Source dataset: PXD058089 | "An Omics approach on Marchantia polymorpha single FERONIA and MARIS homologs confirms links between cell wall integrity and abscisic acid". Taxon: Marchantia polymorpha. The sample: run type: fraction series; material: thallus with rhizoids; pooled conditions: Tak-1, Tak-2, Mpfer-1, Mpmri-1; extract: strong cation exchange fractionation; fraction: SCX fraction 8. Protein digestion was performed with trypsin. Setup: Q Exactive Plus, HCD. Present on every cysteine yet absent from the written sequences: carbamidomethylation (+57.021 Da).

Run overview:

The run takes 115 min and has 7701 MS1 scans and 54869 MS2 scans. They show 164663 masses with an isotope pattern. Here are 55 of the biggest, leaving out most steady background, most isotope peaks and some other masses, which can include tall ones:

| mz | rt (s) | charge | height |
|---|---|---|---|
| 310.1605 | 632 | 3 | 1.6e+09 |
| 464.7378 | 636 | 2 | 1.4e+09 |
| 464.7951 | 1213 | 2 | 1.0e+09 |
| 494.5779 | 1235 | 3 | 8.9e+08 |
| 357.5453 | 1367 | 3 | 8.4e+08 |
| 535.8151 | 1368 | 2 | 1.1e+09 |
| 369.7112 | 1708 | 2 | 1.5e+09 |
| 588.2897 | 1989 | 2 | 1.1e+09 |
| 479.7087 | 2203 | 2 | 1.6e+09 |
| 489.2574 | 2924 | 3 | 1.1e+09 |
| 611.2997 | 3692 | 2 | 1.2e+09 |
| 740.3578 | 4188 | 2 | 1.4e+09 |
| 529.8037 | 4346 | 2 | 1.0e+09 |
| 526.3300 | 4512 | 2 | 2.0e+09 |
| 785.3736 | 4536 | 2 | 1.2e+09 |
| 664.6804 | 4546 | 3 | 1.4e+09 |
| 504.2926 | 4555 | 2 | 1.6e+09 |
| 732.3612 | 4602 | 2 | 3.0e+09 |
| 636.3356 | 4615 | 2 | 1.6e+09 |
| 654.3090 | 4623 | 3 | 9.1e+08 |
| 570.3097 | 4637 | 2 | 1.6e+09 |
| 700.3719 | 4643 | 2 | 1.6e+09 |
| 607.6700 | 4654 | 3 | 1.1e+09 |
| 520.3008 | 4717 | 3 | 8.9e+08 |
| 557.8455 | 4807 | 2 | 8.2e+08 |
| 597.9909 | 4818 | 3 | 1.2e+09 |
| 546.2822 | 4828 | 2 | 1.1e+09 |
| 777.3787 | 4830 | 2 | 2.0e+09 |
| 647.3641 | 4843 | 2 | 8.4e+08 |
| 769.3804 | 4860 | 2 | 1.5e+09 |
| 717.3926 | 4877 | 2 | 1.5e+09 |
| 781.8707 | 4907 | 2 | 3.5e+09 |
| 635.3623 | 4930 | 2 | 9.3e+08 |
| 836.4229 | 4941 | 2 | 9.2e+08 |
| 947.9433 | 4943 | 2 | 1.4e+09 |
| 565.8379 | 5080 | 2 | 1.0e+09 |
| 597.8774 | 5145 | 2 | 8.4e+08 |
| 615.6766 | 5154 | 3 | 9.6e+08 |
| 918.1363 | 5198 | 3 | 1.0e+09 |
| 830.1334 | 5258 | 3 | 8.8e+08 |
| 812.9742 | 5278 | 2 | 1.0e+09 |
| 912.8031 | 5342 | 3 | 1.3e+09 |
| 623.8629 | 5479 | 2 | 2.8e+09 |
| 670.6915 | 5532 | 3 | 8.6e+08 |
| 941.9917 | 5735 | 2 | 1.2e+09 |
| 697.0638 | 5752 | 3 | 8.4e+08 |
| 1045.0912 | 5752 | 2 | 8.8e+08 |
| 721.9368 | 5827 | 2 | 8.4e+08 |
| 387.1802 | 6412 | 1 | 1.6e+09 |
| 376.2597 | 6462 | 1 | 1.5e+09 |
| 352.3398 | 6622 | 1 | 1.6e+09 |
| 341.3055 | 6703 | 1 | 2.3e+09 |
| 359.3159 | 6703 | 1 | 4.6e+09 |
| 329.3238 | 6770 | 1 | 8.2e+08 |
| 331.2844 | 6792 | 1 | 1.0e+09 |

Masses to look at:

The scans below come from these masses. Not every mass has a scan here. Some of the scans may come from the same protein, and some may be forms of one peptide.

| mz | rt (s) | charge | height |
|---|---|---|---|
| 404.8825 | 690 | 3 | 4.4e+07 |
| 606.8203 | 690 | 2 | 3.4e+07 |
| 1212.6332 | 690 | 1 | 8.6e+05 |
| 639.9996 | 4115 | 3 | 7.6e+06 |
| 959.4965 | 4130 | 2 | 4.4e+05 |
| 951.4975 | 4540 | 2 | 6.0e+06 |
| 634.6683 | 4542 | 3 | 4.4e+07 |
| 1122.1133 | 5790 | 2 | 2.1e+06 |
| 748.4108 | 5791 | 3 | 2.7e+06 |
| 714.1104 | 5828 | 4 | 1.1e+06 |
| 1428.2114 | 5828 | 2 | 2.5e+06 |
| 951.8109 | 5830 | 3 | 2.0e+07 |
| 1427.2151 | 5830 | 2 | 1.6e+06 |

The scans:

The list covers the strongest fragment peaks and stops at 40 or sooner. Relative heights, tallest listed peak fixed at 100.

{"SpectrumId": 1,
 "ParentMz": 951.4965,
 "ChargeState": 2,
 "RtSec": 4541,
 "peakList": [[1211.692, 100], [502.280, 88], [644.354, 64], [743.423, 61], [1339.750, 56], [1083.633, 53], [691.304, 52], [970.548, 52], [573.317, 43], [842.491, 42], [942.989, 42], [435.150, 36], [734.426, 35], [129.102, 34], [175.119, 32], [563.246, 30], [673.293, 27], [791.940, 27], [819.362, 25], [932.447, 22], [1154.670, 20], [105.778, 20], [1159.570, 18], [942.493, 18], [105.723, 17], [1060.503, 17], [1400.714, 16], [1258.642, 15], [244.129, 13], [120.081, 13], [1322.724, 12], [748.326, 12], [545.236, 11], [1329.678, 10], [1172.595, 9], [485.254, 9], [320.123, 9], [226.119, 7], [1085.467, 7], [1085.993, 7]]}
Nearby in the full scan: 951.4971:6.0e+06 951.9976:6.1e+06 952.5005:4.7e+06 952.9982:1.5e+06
Peptide candidates:
- FGDDKQGALQVVAAPMVR, near certain
Labelled peaks: 175.119 is y(1) +R, 502.280 is y(4) +PMV, 573.317 is y(5) +A, 644.354 is y(6) +A, 743.423 is y(7) +V, 842.491 is y(8) +V, 970.548 is y(9) +Q, 1083.633 is y(10) +L, 1154.670 is y(11) +A, 1211.692 is y(12) +G, 1339.750 is y(13) +Q, 734.426 is y(14)++ +K, 791.940 is y(15)++ +D, 320.123 is b(3) +FGD, 435.150 is b(4) +D, 563.246 is b(5) +K, 691.304 is b(6) +Q, 748.326 is b(7) +G, 819.362 is b(8) +A, 932.447 is b(9) +L, 1060.503 is b(10) +Q, 1159.570 is b(11) +V, 1258.642 is b(12) +V, 1329.678 is b(13) +A, 1400.714 is b(14) +A, 485.254 is y(4)-NH3, 1322.724 is y(13)-NH3, 545.236 is b(5)-H2O, 673.293 is b(6)-H2O, 942.493 is precursor-H2O++, 942.989 is precursor-NH3++, 244.129 is internal-DK, 120.081 is immonium F

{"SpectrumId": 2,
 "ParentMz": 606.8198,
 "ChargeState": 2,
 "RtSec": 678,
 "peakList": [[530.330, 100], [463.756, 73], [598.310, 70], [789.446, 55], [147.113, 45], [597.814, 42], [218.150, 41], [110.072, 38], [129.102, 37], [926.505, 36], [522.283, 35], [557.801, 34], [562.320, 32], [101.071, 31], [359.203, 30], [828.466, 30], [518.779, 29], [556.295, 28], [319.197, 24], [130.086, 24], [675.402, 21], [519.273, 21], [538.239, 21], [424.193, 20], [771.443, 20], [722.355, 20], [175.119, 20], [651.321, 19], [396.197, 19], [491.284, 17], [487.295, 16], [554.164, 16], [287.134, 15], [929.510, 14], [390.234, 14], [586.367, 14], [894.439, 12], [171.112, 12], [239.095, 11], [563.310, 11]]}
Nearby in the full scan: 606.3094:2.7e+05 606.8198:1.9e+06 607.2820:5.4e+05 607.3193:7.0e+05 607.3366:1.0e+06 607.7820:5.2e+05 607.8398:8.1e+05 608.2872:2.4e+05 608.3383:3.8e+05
Peptide candidates:
- TGQHNLATATAK, near certain
Labelled peaks: 147.113 is y(1) +K, 218.150 is y(2) +A, 319.197 is y(3) +T, 390.234 is y(4) +A, 491.284 is y(5) +T, 562.320 is y(6) +A, 675.402 is y(7) +L, 789.446 is y(8) +N, 926.505 is y(9) +H, 463.756 is y(9)++, 556.295 is y(11)++ +GQ, 287.134 is b(3) +TGQ, 424.193 is b(4) +H, 538.239 is b(5) +N, 651.321 is b(6) +L, 722.355 is b(7) +A, 894.439 is b(9) +TA, 129.102 is y(1)-H2O, 130.086 is y(1)-NH3, 518.779 is y(10)-H2O++, 519.273 is y(10)-NH3++, 396.197 is a(4), 597.814 is precursor-H2O++, 598.310 is precursor-NH3++, 101.071 is immonium Q, 110.072 is immonium H
Probable second peptide in the scan: VANTGNAVKPSR [z=2] - 171.112 is b(2), 175.119 is y(1), 359.203 is y(3), 487.295 is y(4), 586.367 is y(5), 771.443 is y(7), 828.466 is y(8), 929.510 is y(9)

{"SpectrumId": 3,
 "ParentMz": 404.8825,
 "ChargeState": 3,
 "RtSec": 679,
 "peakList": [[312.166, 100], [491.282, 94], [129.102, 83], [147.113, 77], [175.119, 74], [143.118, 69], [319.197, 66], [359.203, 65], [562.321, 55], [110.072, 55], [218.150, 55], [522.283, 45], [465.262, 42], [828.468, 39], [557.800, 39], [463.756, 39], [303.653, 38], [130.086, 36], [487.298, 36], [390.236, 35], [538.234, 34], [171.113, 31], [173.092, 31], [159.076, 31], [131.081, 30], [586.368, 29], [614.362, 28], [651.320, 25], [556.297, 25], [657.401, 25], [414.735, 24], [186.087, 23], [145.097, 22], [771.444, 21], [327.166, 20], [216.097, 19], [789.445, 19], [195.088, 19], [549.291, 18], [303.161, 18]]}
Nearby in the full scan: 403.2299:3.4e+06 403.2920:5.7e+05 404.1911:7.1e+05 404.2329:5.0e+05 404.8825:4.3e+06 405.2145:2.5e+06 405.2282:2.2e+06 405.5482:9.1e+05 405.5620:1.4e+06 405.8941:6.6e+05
The same neutral mass as scan 2, at another charge and at about the same time. Recurring here: scan 2's y(2), y(3), y(4), y(5), y(6), y(8), y(9)++ and y(11)++.
Peptide candidates:
- TGQHNLATATAK, near certain
Labelled peaks: 147.113 is y(1) +K, 218.150 is y(2) +A, 319.197 is y(3) +T, 390.236 is y(4) +A, 491.282 is y(5) +T, 562.321 is y(6) +A, 789.445 is y(8) +NL, 463.756 is y(9)++ +H, 556.297 is y(11)++ +GQ, 159.076 is b(2) +TG, 538.234 is b(5) +QHN, 651.320 is b(6) +L, 129.102 is y(1)-H2O, 130.086 is y(1)-NH3, 131.081 is a(2), 145.097 is internal-AT-CO, 173.092 is internal-AT, 186.087 is internal-GQ, 110.072 is immonium H
Probable second peptide in the scan: VANTGNAVKPSR [z=3] - 171.113 is b(2), 175.119 is y(1), 359.203 is y(3), 487.298 is y(4), 586.368 is y(5), 657.401 is y(6), 771.444 is y(7), 828.468 is y(8)

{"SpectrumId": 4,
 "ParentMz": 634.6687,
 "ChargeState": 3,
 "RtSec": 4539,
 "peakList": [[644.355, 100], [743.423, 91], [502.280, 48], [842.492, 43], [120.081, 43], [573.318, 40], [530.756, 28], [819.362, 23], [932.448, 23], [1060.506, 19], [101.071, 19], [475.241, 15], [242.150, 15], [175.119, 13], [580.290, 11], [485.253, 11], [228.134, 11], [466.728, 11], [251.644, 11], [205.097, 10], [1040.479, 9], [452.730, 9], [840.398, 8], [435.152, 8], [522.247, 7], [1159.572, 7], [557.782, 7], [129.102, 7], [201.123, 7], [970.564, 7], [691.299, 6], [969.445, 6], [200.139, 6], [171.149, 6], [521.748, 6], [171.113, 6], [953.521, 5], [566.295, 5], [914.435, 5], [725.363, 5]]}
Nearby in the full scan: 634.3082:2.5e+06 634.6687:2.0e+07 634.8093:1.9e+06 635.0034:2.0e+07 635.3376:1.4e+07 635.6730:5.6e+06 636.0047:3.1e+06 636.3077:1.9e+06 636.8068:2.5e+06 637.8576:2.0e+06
Same neutral mass as scan 1, at another charge and at about the same time. Recurring here: that scan's b(10), b(11), y(1), y(4), y(5), y(6), y(7) and y(8).
Peptide candidates:
- FGDDKQGALQVVAAPMVR, near certain
Labelled peaks: 175.119 is y(1) +R, 502.280 is y(4) +PMV, 251.644 is y(4)++, 573.318 is y(5) +A, 644.355 is y(6) +A, 743.423 is y(7) +V, 842.492 is y(8) +V, 205.097 is b(2) +FG, 435.152 is b(4) +DD, 691.299 is b(6) +KQ, 819.362 is b(8) +GA, 932.448 is b(9) +L, 466.728 is b(9)++, 1060.506 is b(10) +Q, 530.756 is b(10)++, 1159.572 is b(11) +V, 580.290 is b(11)++, 485.253 is y(4)-NH3, 953.521 is y(9)-NH3, 914.435 is b(9)-H2O, 521.748 is b(10)-H2O++, 522.247 is b(10)-NH3++, 171.113 is internal-VA, 200.139 is internal-QV-CO, 228.134 is internal-QV, 242.150 is internal-LQ, 101.071 is immonium Q, 120.081 is immonium F

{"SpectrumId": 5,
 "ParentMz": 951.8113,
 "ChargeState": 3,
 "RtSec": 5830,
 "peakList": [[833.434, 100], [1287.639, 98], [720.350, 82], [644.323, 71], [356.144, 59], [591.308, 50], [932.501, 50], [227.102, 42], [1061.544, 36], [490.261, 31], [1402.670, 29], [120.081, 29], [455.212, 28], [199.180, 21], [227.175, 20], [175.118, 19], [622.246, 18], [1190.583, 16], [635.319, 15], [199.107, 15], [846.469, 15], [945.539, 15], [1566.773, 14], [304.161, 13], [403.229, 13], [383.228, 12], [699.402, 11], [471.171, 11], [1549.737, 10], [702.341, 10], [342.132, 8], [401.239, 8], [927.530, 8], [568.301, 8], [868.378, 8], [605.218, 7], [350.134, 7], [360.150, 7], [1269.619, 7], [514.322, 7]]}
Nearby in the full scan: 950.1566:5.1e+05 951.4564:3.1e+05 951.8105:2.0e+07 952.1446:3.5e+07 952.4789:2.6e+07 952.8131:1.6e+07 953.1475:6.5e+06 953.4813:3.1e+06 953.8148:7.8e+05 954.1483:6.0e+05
Peptide candidates:
- ILSSLGQFVTGNSFDPEEVIETSVER, near certain
Labelled peaks: 175.118 is y(1) +R, 304.161 is y(2) +E, 403.229 is y(3) +V, 490.261 is y(4) +S, 591.308 is y(5) +T, 720.350 is y(6) +E, 833.434 is y(7) +I, 932.501 is y(8) +V, 1061.544 is y(9) +E, 1190.583 is y(10) +E, 1287.639 is y(11) +P, 644.323 is y(11)++, 1402.670 is y(12) +D, 1549.737 is y(13) +F, 227.175 is b(2) +IL, 401.239 is b(4) +SS, 514.322 is b(5) +L, 699.402 is b(7) +GQ, 846.469 is b(8) +F, 945.539 is b(9) +V, 1566.773 is b(15), 702.341 is y(6)-H2O, 1269.619 is y(11)-H2O, 635.319 is y(11)-H2O++, 383.228 is b(4)-H2O, 927.530 is b(9)-H2O, 199.180 is a(2), 199.107 is internal-PE-CO, 227.102 is internal-PE, 350.134 is internal-SFD, 356.144 is internal-PEE, 360.150 is internal-TGNS, 455.212 is internal-PEEV, 471.171 is internal-DPEE, 120.081 is immonium F

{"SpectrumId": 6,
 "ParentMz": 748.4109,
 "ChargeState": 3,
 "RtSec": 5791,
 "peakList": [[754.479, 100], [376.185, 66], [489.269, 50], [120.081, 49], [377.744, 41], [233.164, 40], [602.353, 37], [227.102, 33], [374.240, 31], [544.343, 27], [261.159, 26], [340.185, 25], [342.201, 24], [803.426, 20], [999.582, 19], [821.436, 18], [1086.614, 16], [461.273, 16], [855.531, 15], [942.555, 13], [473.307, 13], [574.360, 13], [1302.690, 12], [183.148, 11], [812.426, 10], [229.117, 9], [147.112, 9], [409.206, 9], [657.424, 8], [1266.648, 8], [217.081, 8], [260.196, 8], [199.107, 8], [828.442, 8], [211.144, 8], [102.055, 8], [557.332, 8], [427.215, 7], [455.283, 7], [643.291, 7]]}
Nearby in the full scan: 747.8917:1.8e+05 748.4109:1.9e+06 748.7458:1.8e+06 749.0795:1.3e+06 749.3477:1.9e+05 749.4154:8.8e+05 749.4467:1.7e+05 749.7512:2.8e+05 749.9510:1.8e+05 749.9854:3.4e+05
Peptide candidates:
- FLDLLPEISESGSTPIAVNLK, near certain
Labelled peaks: 147.112 is y(1) +K, 260.196 is y(2) +L, 374.240 is y(3) +N, 473.307 is y(4) +V, 544.343 is y(5) +A, 657.424 is y(6) +I, 754.479 is y(7) +P, 377.744 is y(7)++, 855.531 is y(8) +T, 942.555 is y(9) +S, 999.582 is y(10) +G, 1086.614 is y(11) +S, 1302.690 is y(13) +SE, 821.436 is y(16)++ +PEI, 261.159 is b(2) +FL, 376.185 is b(3) +D, 489.269 is b(4) +L, 602.353 is b(5) +L, 828.442 is b(7) +PE, 812.426 is y(16)-H2O++, 233.164 is a(2), 461.273 is a(4), 574.360 is a(5), 183.148 is internal-LP-CO, 199.107 is internal-TP, 211.144 is internal-LP, 217.081 is internal-SE, 227.102 is internal-PE, 229.117 is internal-LD, 340.185 is internal-LPE, 342.201 is internal-LDL, 427.215 is internal-PEIS, 455.283 is internal-LDLL, 643.291 is internal-PEISES, 102.055 is immonium E, 120.081 is immonium F

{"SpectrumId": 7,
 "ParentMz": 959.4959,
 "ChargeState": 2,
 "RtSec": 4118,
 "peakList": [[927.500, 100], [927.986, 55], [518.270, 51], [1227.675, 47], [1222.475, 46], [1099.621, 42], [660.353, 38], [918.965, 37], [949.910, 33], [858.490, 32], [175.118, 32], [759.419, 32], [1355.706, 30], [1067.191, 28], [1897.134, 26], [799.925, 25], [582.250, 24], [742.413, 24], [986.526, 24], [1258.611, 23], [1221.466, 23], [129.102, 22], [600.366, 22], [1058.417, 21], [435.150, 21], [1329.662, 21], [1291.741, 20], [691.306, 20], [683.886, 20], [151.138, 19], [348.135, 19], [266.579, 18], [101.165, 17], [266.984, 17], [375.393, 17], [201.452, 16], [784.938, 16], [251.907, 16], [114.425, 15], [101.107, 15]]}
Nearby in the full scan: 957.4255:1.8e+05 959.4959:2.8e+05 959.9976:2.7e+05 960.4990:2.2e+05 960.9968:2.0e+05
Relative to scan 4, the neutral mass is about 15.99 Da heavier. Shared peaks include that scan's b(4), b(6) and y(1). Moved by the same mass: that scan's y(4) to 518.270, y(6) to 660.353, y(7) to 759.419, y(8) to 858.490.
Peptide candidates:
- FGDDKQGALQVVAAPM[Oxidation]VR, near certain
Labelled peaks: 175.118 is y(1) +R, 518.270 is y(4) +PM[Oxidation]V, 660.353 is y(6) +AA, 759.419 is y(7) +V, 858.490 is y(8) +V, 986.526 is y(9) +Q, 1099.621 is y(10) +L, 1227.675 is y(12) +GA, 742.413 is y(14)++ +KQ, 799.925 is y(15)++ +D, 435.150 is b(4), 691.306 is b(6) +KQ, 1258.611 is b(12), 1329.662 is b(13) +A, 1291.741 is y(13)-CH4SO, 101.107 is immonium K

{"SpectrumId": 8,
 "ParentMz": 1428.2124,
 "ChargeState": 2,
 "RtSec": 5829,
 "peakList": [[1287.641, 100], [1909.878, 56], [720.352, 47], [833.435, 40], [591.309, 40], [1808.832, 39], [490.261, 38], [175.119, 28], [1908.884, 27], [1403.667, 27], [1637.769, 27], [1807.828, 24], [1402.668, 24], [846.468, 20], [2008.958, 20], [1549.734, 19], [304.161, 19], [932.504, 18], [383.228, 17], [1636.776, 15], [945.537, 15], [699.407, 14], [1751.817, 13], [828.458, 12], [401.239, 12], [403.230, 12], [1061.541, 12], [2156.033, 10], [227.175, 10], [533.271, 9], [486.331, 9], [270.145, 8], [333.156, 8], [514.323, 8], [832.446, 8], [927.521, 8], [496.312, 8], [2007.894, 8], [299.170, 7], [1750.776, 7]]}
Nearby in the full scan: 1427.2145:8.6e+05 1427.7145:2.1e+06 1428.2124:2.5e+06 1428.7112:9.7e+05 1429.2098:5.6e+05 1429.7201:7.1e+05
Peptide candidates:
- ILSSLGQFVTGNSFDPEEVIETSVER selected as M+2, likely
- ILSSLGQFVTGN[Deamidated]SFDPEEVIETSVER selected as M+1, long shot
Either deamidation, or the instrument picked a heavier isotope.
Labelled peaks for the leading candidate: 175.119 is y(1) +R, 304.161 is y(2) +E, 403.230 is y(3) +V, 490.261 is y(4) +S, 591.309 is y(5) +T, 720.352 is y(6) +E, 833.435 is y(7) +I, 932.504 is y(8) +V, 1061.541 is y(9) +E, 1287.641 is y(11) +PE, 1402.668 is y(12) +D, 1549.734 is y(13) +F, 1636.776 is y(14) +S, 1807.828 is y(16) +GN, 1908.884 is y(17) +T, 227.175 is b(2) +IL, 401.239 is b(4) +SS, 514.323 is b(5) +L, 699.407 is b(7) +GQ, 846.468 is b(8) +F, 945.537 is b(9) +V, 383.228 is b(4)-H2O, 496.312 is b(5)-H2O, 828.458 is b(8)-H2O, 927.521 is b(9)-H2O, 486.331 is a(5), 299.170 is internal-LGQ, 333.156 is internal-GQF, 1403.667 is y(12) 13C, 1637.769 is y(14) 13C, 1808.832 is y(16) 13C, 1909.878 is y(17) 13C

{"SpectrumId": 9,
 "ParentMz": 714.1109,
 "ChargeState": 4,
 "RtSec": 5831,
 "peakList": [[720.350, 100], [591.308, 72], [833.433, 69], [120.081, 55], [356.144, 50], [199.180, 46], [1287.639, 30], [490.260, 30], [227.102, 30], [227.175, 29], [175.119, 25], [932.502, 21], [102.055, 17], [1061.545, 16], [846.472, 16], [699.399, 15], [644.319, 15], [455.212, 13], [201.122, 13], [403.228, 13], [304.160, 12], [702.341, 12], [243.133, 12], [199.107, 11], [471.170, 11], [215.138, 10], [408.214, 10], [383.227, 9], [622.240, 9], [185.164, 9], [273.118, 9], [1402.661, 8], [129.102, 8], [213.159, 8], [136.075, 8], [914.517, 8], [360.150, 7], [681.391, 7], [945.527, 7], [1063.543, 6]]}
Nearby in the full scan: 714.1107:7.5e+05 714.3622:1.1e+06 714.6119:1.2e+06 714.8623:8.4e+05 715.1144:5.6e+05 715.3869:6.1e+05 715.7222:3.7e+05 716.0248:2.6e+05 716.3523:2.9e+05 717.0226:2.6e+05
Same neutral mass as scan 5, in a different charge state and at about the same time. Shared peaks include scan 5's y(5), y(6), y(7), y(8), y(9), y(11), y(11)++ and y(12).
Peptide candidates:
- ILSSLGQFVTGNSFDPEEVIETSVER, near certain
Labelled peaks: 175.119 is y(1) +R, 304.160 is y(2) +E, 403.228 is y(3) +V, 490.260 is y(4) +S, 591.308 is y(5) +T, 720.350 is y(6) +E, 833.433 is y(7) +I, 932.502 is y(8) +V, 1061.545 is y(9) +E, 1287.639 is y(11) +PE, 644.319 is y(11)++, 1402.661 is y(12) +D, 227.175 is b(2) +IL, 699.399 is b(7), 846.472 is b(8) +F, 702.341 is y(6)-H2O, 408.214 is y(7)-H2O++, 383.227 is b(4)-H2O, 681.391 is b(7)-H2O, 199.180 is a(2), 185.164 is internal-VI-CO, 199.107 is internal-PE-CO, 201.122 is internal-LS, 213.159 is internal-VI, 215.138 is internal-IE-CO, 227.102 is internal-PE, 243.133 is internal-IE, 273.118 is internal-TGN, 356.144 is internal-PEE, 360.150 is internal-TGNS, 455.212 is internal-PEEV, 471.170 is internal-DPEE, 102.055 is immonium E, 120.081 is immonium F

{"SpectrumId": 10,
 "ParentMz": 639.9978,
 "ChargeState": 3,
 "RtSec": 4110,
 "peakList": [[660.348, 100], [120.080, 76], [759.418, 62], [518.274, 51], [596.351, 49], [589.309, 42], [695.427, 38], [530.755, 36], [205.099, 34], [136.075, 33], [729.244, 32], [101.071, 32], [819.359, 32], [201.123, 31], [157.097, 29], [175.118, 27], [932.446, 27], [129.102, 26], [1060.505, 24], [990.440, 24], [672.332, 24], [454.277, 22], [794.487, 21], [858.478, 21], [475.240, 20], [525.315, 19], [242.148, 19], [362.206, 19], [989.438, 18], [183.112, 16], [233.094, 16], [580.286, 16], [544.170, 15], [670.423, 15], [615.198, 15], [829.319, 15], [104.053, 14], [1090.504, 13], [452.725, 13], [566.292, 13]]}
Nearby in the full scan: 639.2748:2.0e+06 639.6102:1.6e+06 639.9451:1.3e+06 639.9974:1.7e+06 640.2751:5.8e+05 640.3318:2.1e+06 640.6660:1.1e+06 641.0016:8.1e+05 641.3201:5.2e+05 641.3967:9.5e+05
The same neutral mass as scan 7, at another charge and at about the same time. Shared peaks include that scan's y(1), y(4), y(6), y(7) and y(8).
Peptide candidates:
- FGDDKQGALQVVAAPM[Oxidation]VR, near certain
Labelled peaks: 175.118 is y(1) +R, 518.274 is y(4) +PM[Oxidation]V, 589.309 is y(5) +A, 660.348 is y(6) +A, 759.418 is y(7) +V, 858.478 is y(8) +V, 205.099 is b(2) +FG, 819.359 is b(8), 932.446 is b(9) +L, 1060.505 is b(10) +Q, 530.755 is b(10)++, 580.286 is b(11)++ +V, 454.277 is y(4)-CH4SO, 525.315 is y(5)-CH4SO, 596.351 is y(6)-CH4SO, 794.487 is y(8)-CH4SO, 242.148 is internal-LQ, 101.071 is immonium Q, 104.053 is immonium M, 120.080 is immonium F

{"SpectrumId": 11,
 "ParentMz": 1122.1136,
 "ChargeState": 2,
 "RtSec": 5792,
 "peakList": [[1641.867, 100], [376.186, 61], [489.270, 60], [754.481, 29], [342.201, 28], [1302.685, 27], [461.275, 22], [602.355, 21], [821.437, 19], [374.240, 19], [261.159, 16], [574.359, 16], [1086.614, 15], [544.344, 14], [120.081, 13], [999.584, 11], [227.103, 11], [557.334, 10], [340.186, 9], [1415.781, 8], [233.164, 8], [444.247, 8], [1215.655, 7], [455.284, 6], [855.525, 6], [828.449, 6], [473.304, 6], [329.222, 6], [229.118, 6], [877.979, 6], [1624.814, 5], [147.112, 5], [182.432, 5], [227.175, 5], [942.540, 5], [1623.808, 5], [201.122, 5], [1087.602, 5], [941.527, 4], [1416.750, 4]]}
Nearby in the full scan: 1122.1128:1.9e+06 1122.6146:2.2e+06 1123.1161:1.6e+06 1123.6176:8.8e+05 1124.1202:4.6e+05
Same neutral mass as scan 6, at another charge and at about the same time. The peaks in common include scan 6's y(4), y(5), y(7), y(8), y(10), y(11), y(13) and y(16)++.
Peptide candidates:
- FLDLLPEISESGSTPIAVNLK, near certain
Labelled peaks: 147.112 is y(1) +K, 374.240 is y(3) +NL, 473.304 is y(4) +V, 544.344 is y(5) +A, 754.481 is y(7) +PI, 855.525 is y(8) +T, 999.584 is y(10) +GS, 1086.614 is y(11) +S, 1215.655 is y(12) +E, 1302.685 is y(13) +S, 1415.781 is y(14) +I, 1641.867 is y(16) +PE, 821.437 is y(16)++, 877.979 is y(17)++ +L, 261.159 is b(2) +FL, 376.186 is b(3) +D, 489.270 is b(4) +L, 602.355 is b(5) +L, 828.449 is b(7) +PE, 941.527 is b(8) +I, 233.164 is a(2), 461.275 is a(4), 574.359 is a(5), 201.122 is internal-IS, 227.103 is internal-PE, 227.175 is internal-LL, 229.118 is internal-LD, 340.186 is internal-LPE, 342.201 is internal-LDL, 455.284 is internal-LDLL, 120.081 is immonium F

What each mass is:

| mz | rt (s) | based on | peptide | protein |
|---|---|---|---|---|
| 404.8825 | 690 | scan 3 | TGQHNLATATAK | PsbP C-terminal domain-containing protein (A0A176W0Y3) |
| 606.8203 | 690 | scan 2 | TGQHNLATATAK | PsbP C-terminal domain-containing protein (A0A176W0Y3) |
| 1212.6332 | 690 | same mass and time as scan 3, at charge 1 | TGQHNLATATAK | PsbP C-terminal domain-containing protein (A0A176W0Y3) |
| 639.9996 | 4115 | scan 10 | FGDDKQGALQVVAAPM[Oxidation]VR | PsbP C-terminal domain-containing protein (A0A176W0Y3) |
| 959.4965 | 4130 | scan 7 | FGDDKQGALQVVAAPM[Oxidation]VR | PsbP C-terminal domain-containing protein (A0A176W0Y3) |
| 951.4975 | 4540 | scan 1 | FGDDKQGALQVVAAPMVR | PsbP C-terminal domain-containing protein (A0A176W0Y3) |
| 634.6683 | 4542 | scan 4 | FGDDKQGALQVVAAPMVR | PsbP C-terminal domain-containing protein (A0A176W0Y3) |
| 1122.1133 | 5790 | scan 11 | FLDLLPEISESGSTPIAVNLK | Alpha-carbonic anhydrase domain-containing protein (A0A2R6XMJ8) |
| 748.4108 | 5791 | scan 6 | FLDLLPEISESGSTPIAVNLK | Alpha-carbonic anhydrase domain-containing protein (A0A2R6XMJ8) |
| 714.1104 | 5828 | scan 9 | ILSSLGQFVTGNSFDPEEVIETSVER | PsbP C-terminal domain-containing protein (A0A176W0Y3) |
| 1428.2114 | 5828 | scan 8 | ILSSLGQFVTGNSFDPEEVIETSVER selected as M+2 (uncertain) | PsbP C-terminal domain-containing protein (A0A176W0Y3) |
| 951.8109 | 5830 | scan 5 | ILSSLGQFVTGNSFDPEEVIETSVER | PsbP C-terminal domain-containing protein (A0A176W0Y3) |
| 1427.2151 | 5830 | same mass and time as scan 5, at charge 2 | ILSSLGQFVTGNSFDPEEVIETSVER | PsbP C-terminal domain-containing protein (A0A176W0Y3) |

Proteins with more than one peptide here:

- Scans 1, 2, 3, 4, 5, 7, 8, 9 and 10: 3 peptides of PsbP C-terminal domain-containing protein (AXG93_3310s1230, A0A176W0Y3). These scans cover residues 168-185, 203-228 and 246-257 of its 321 residues.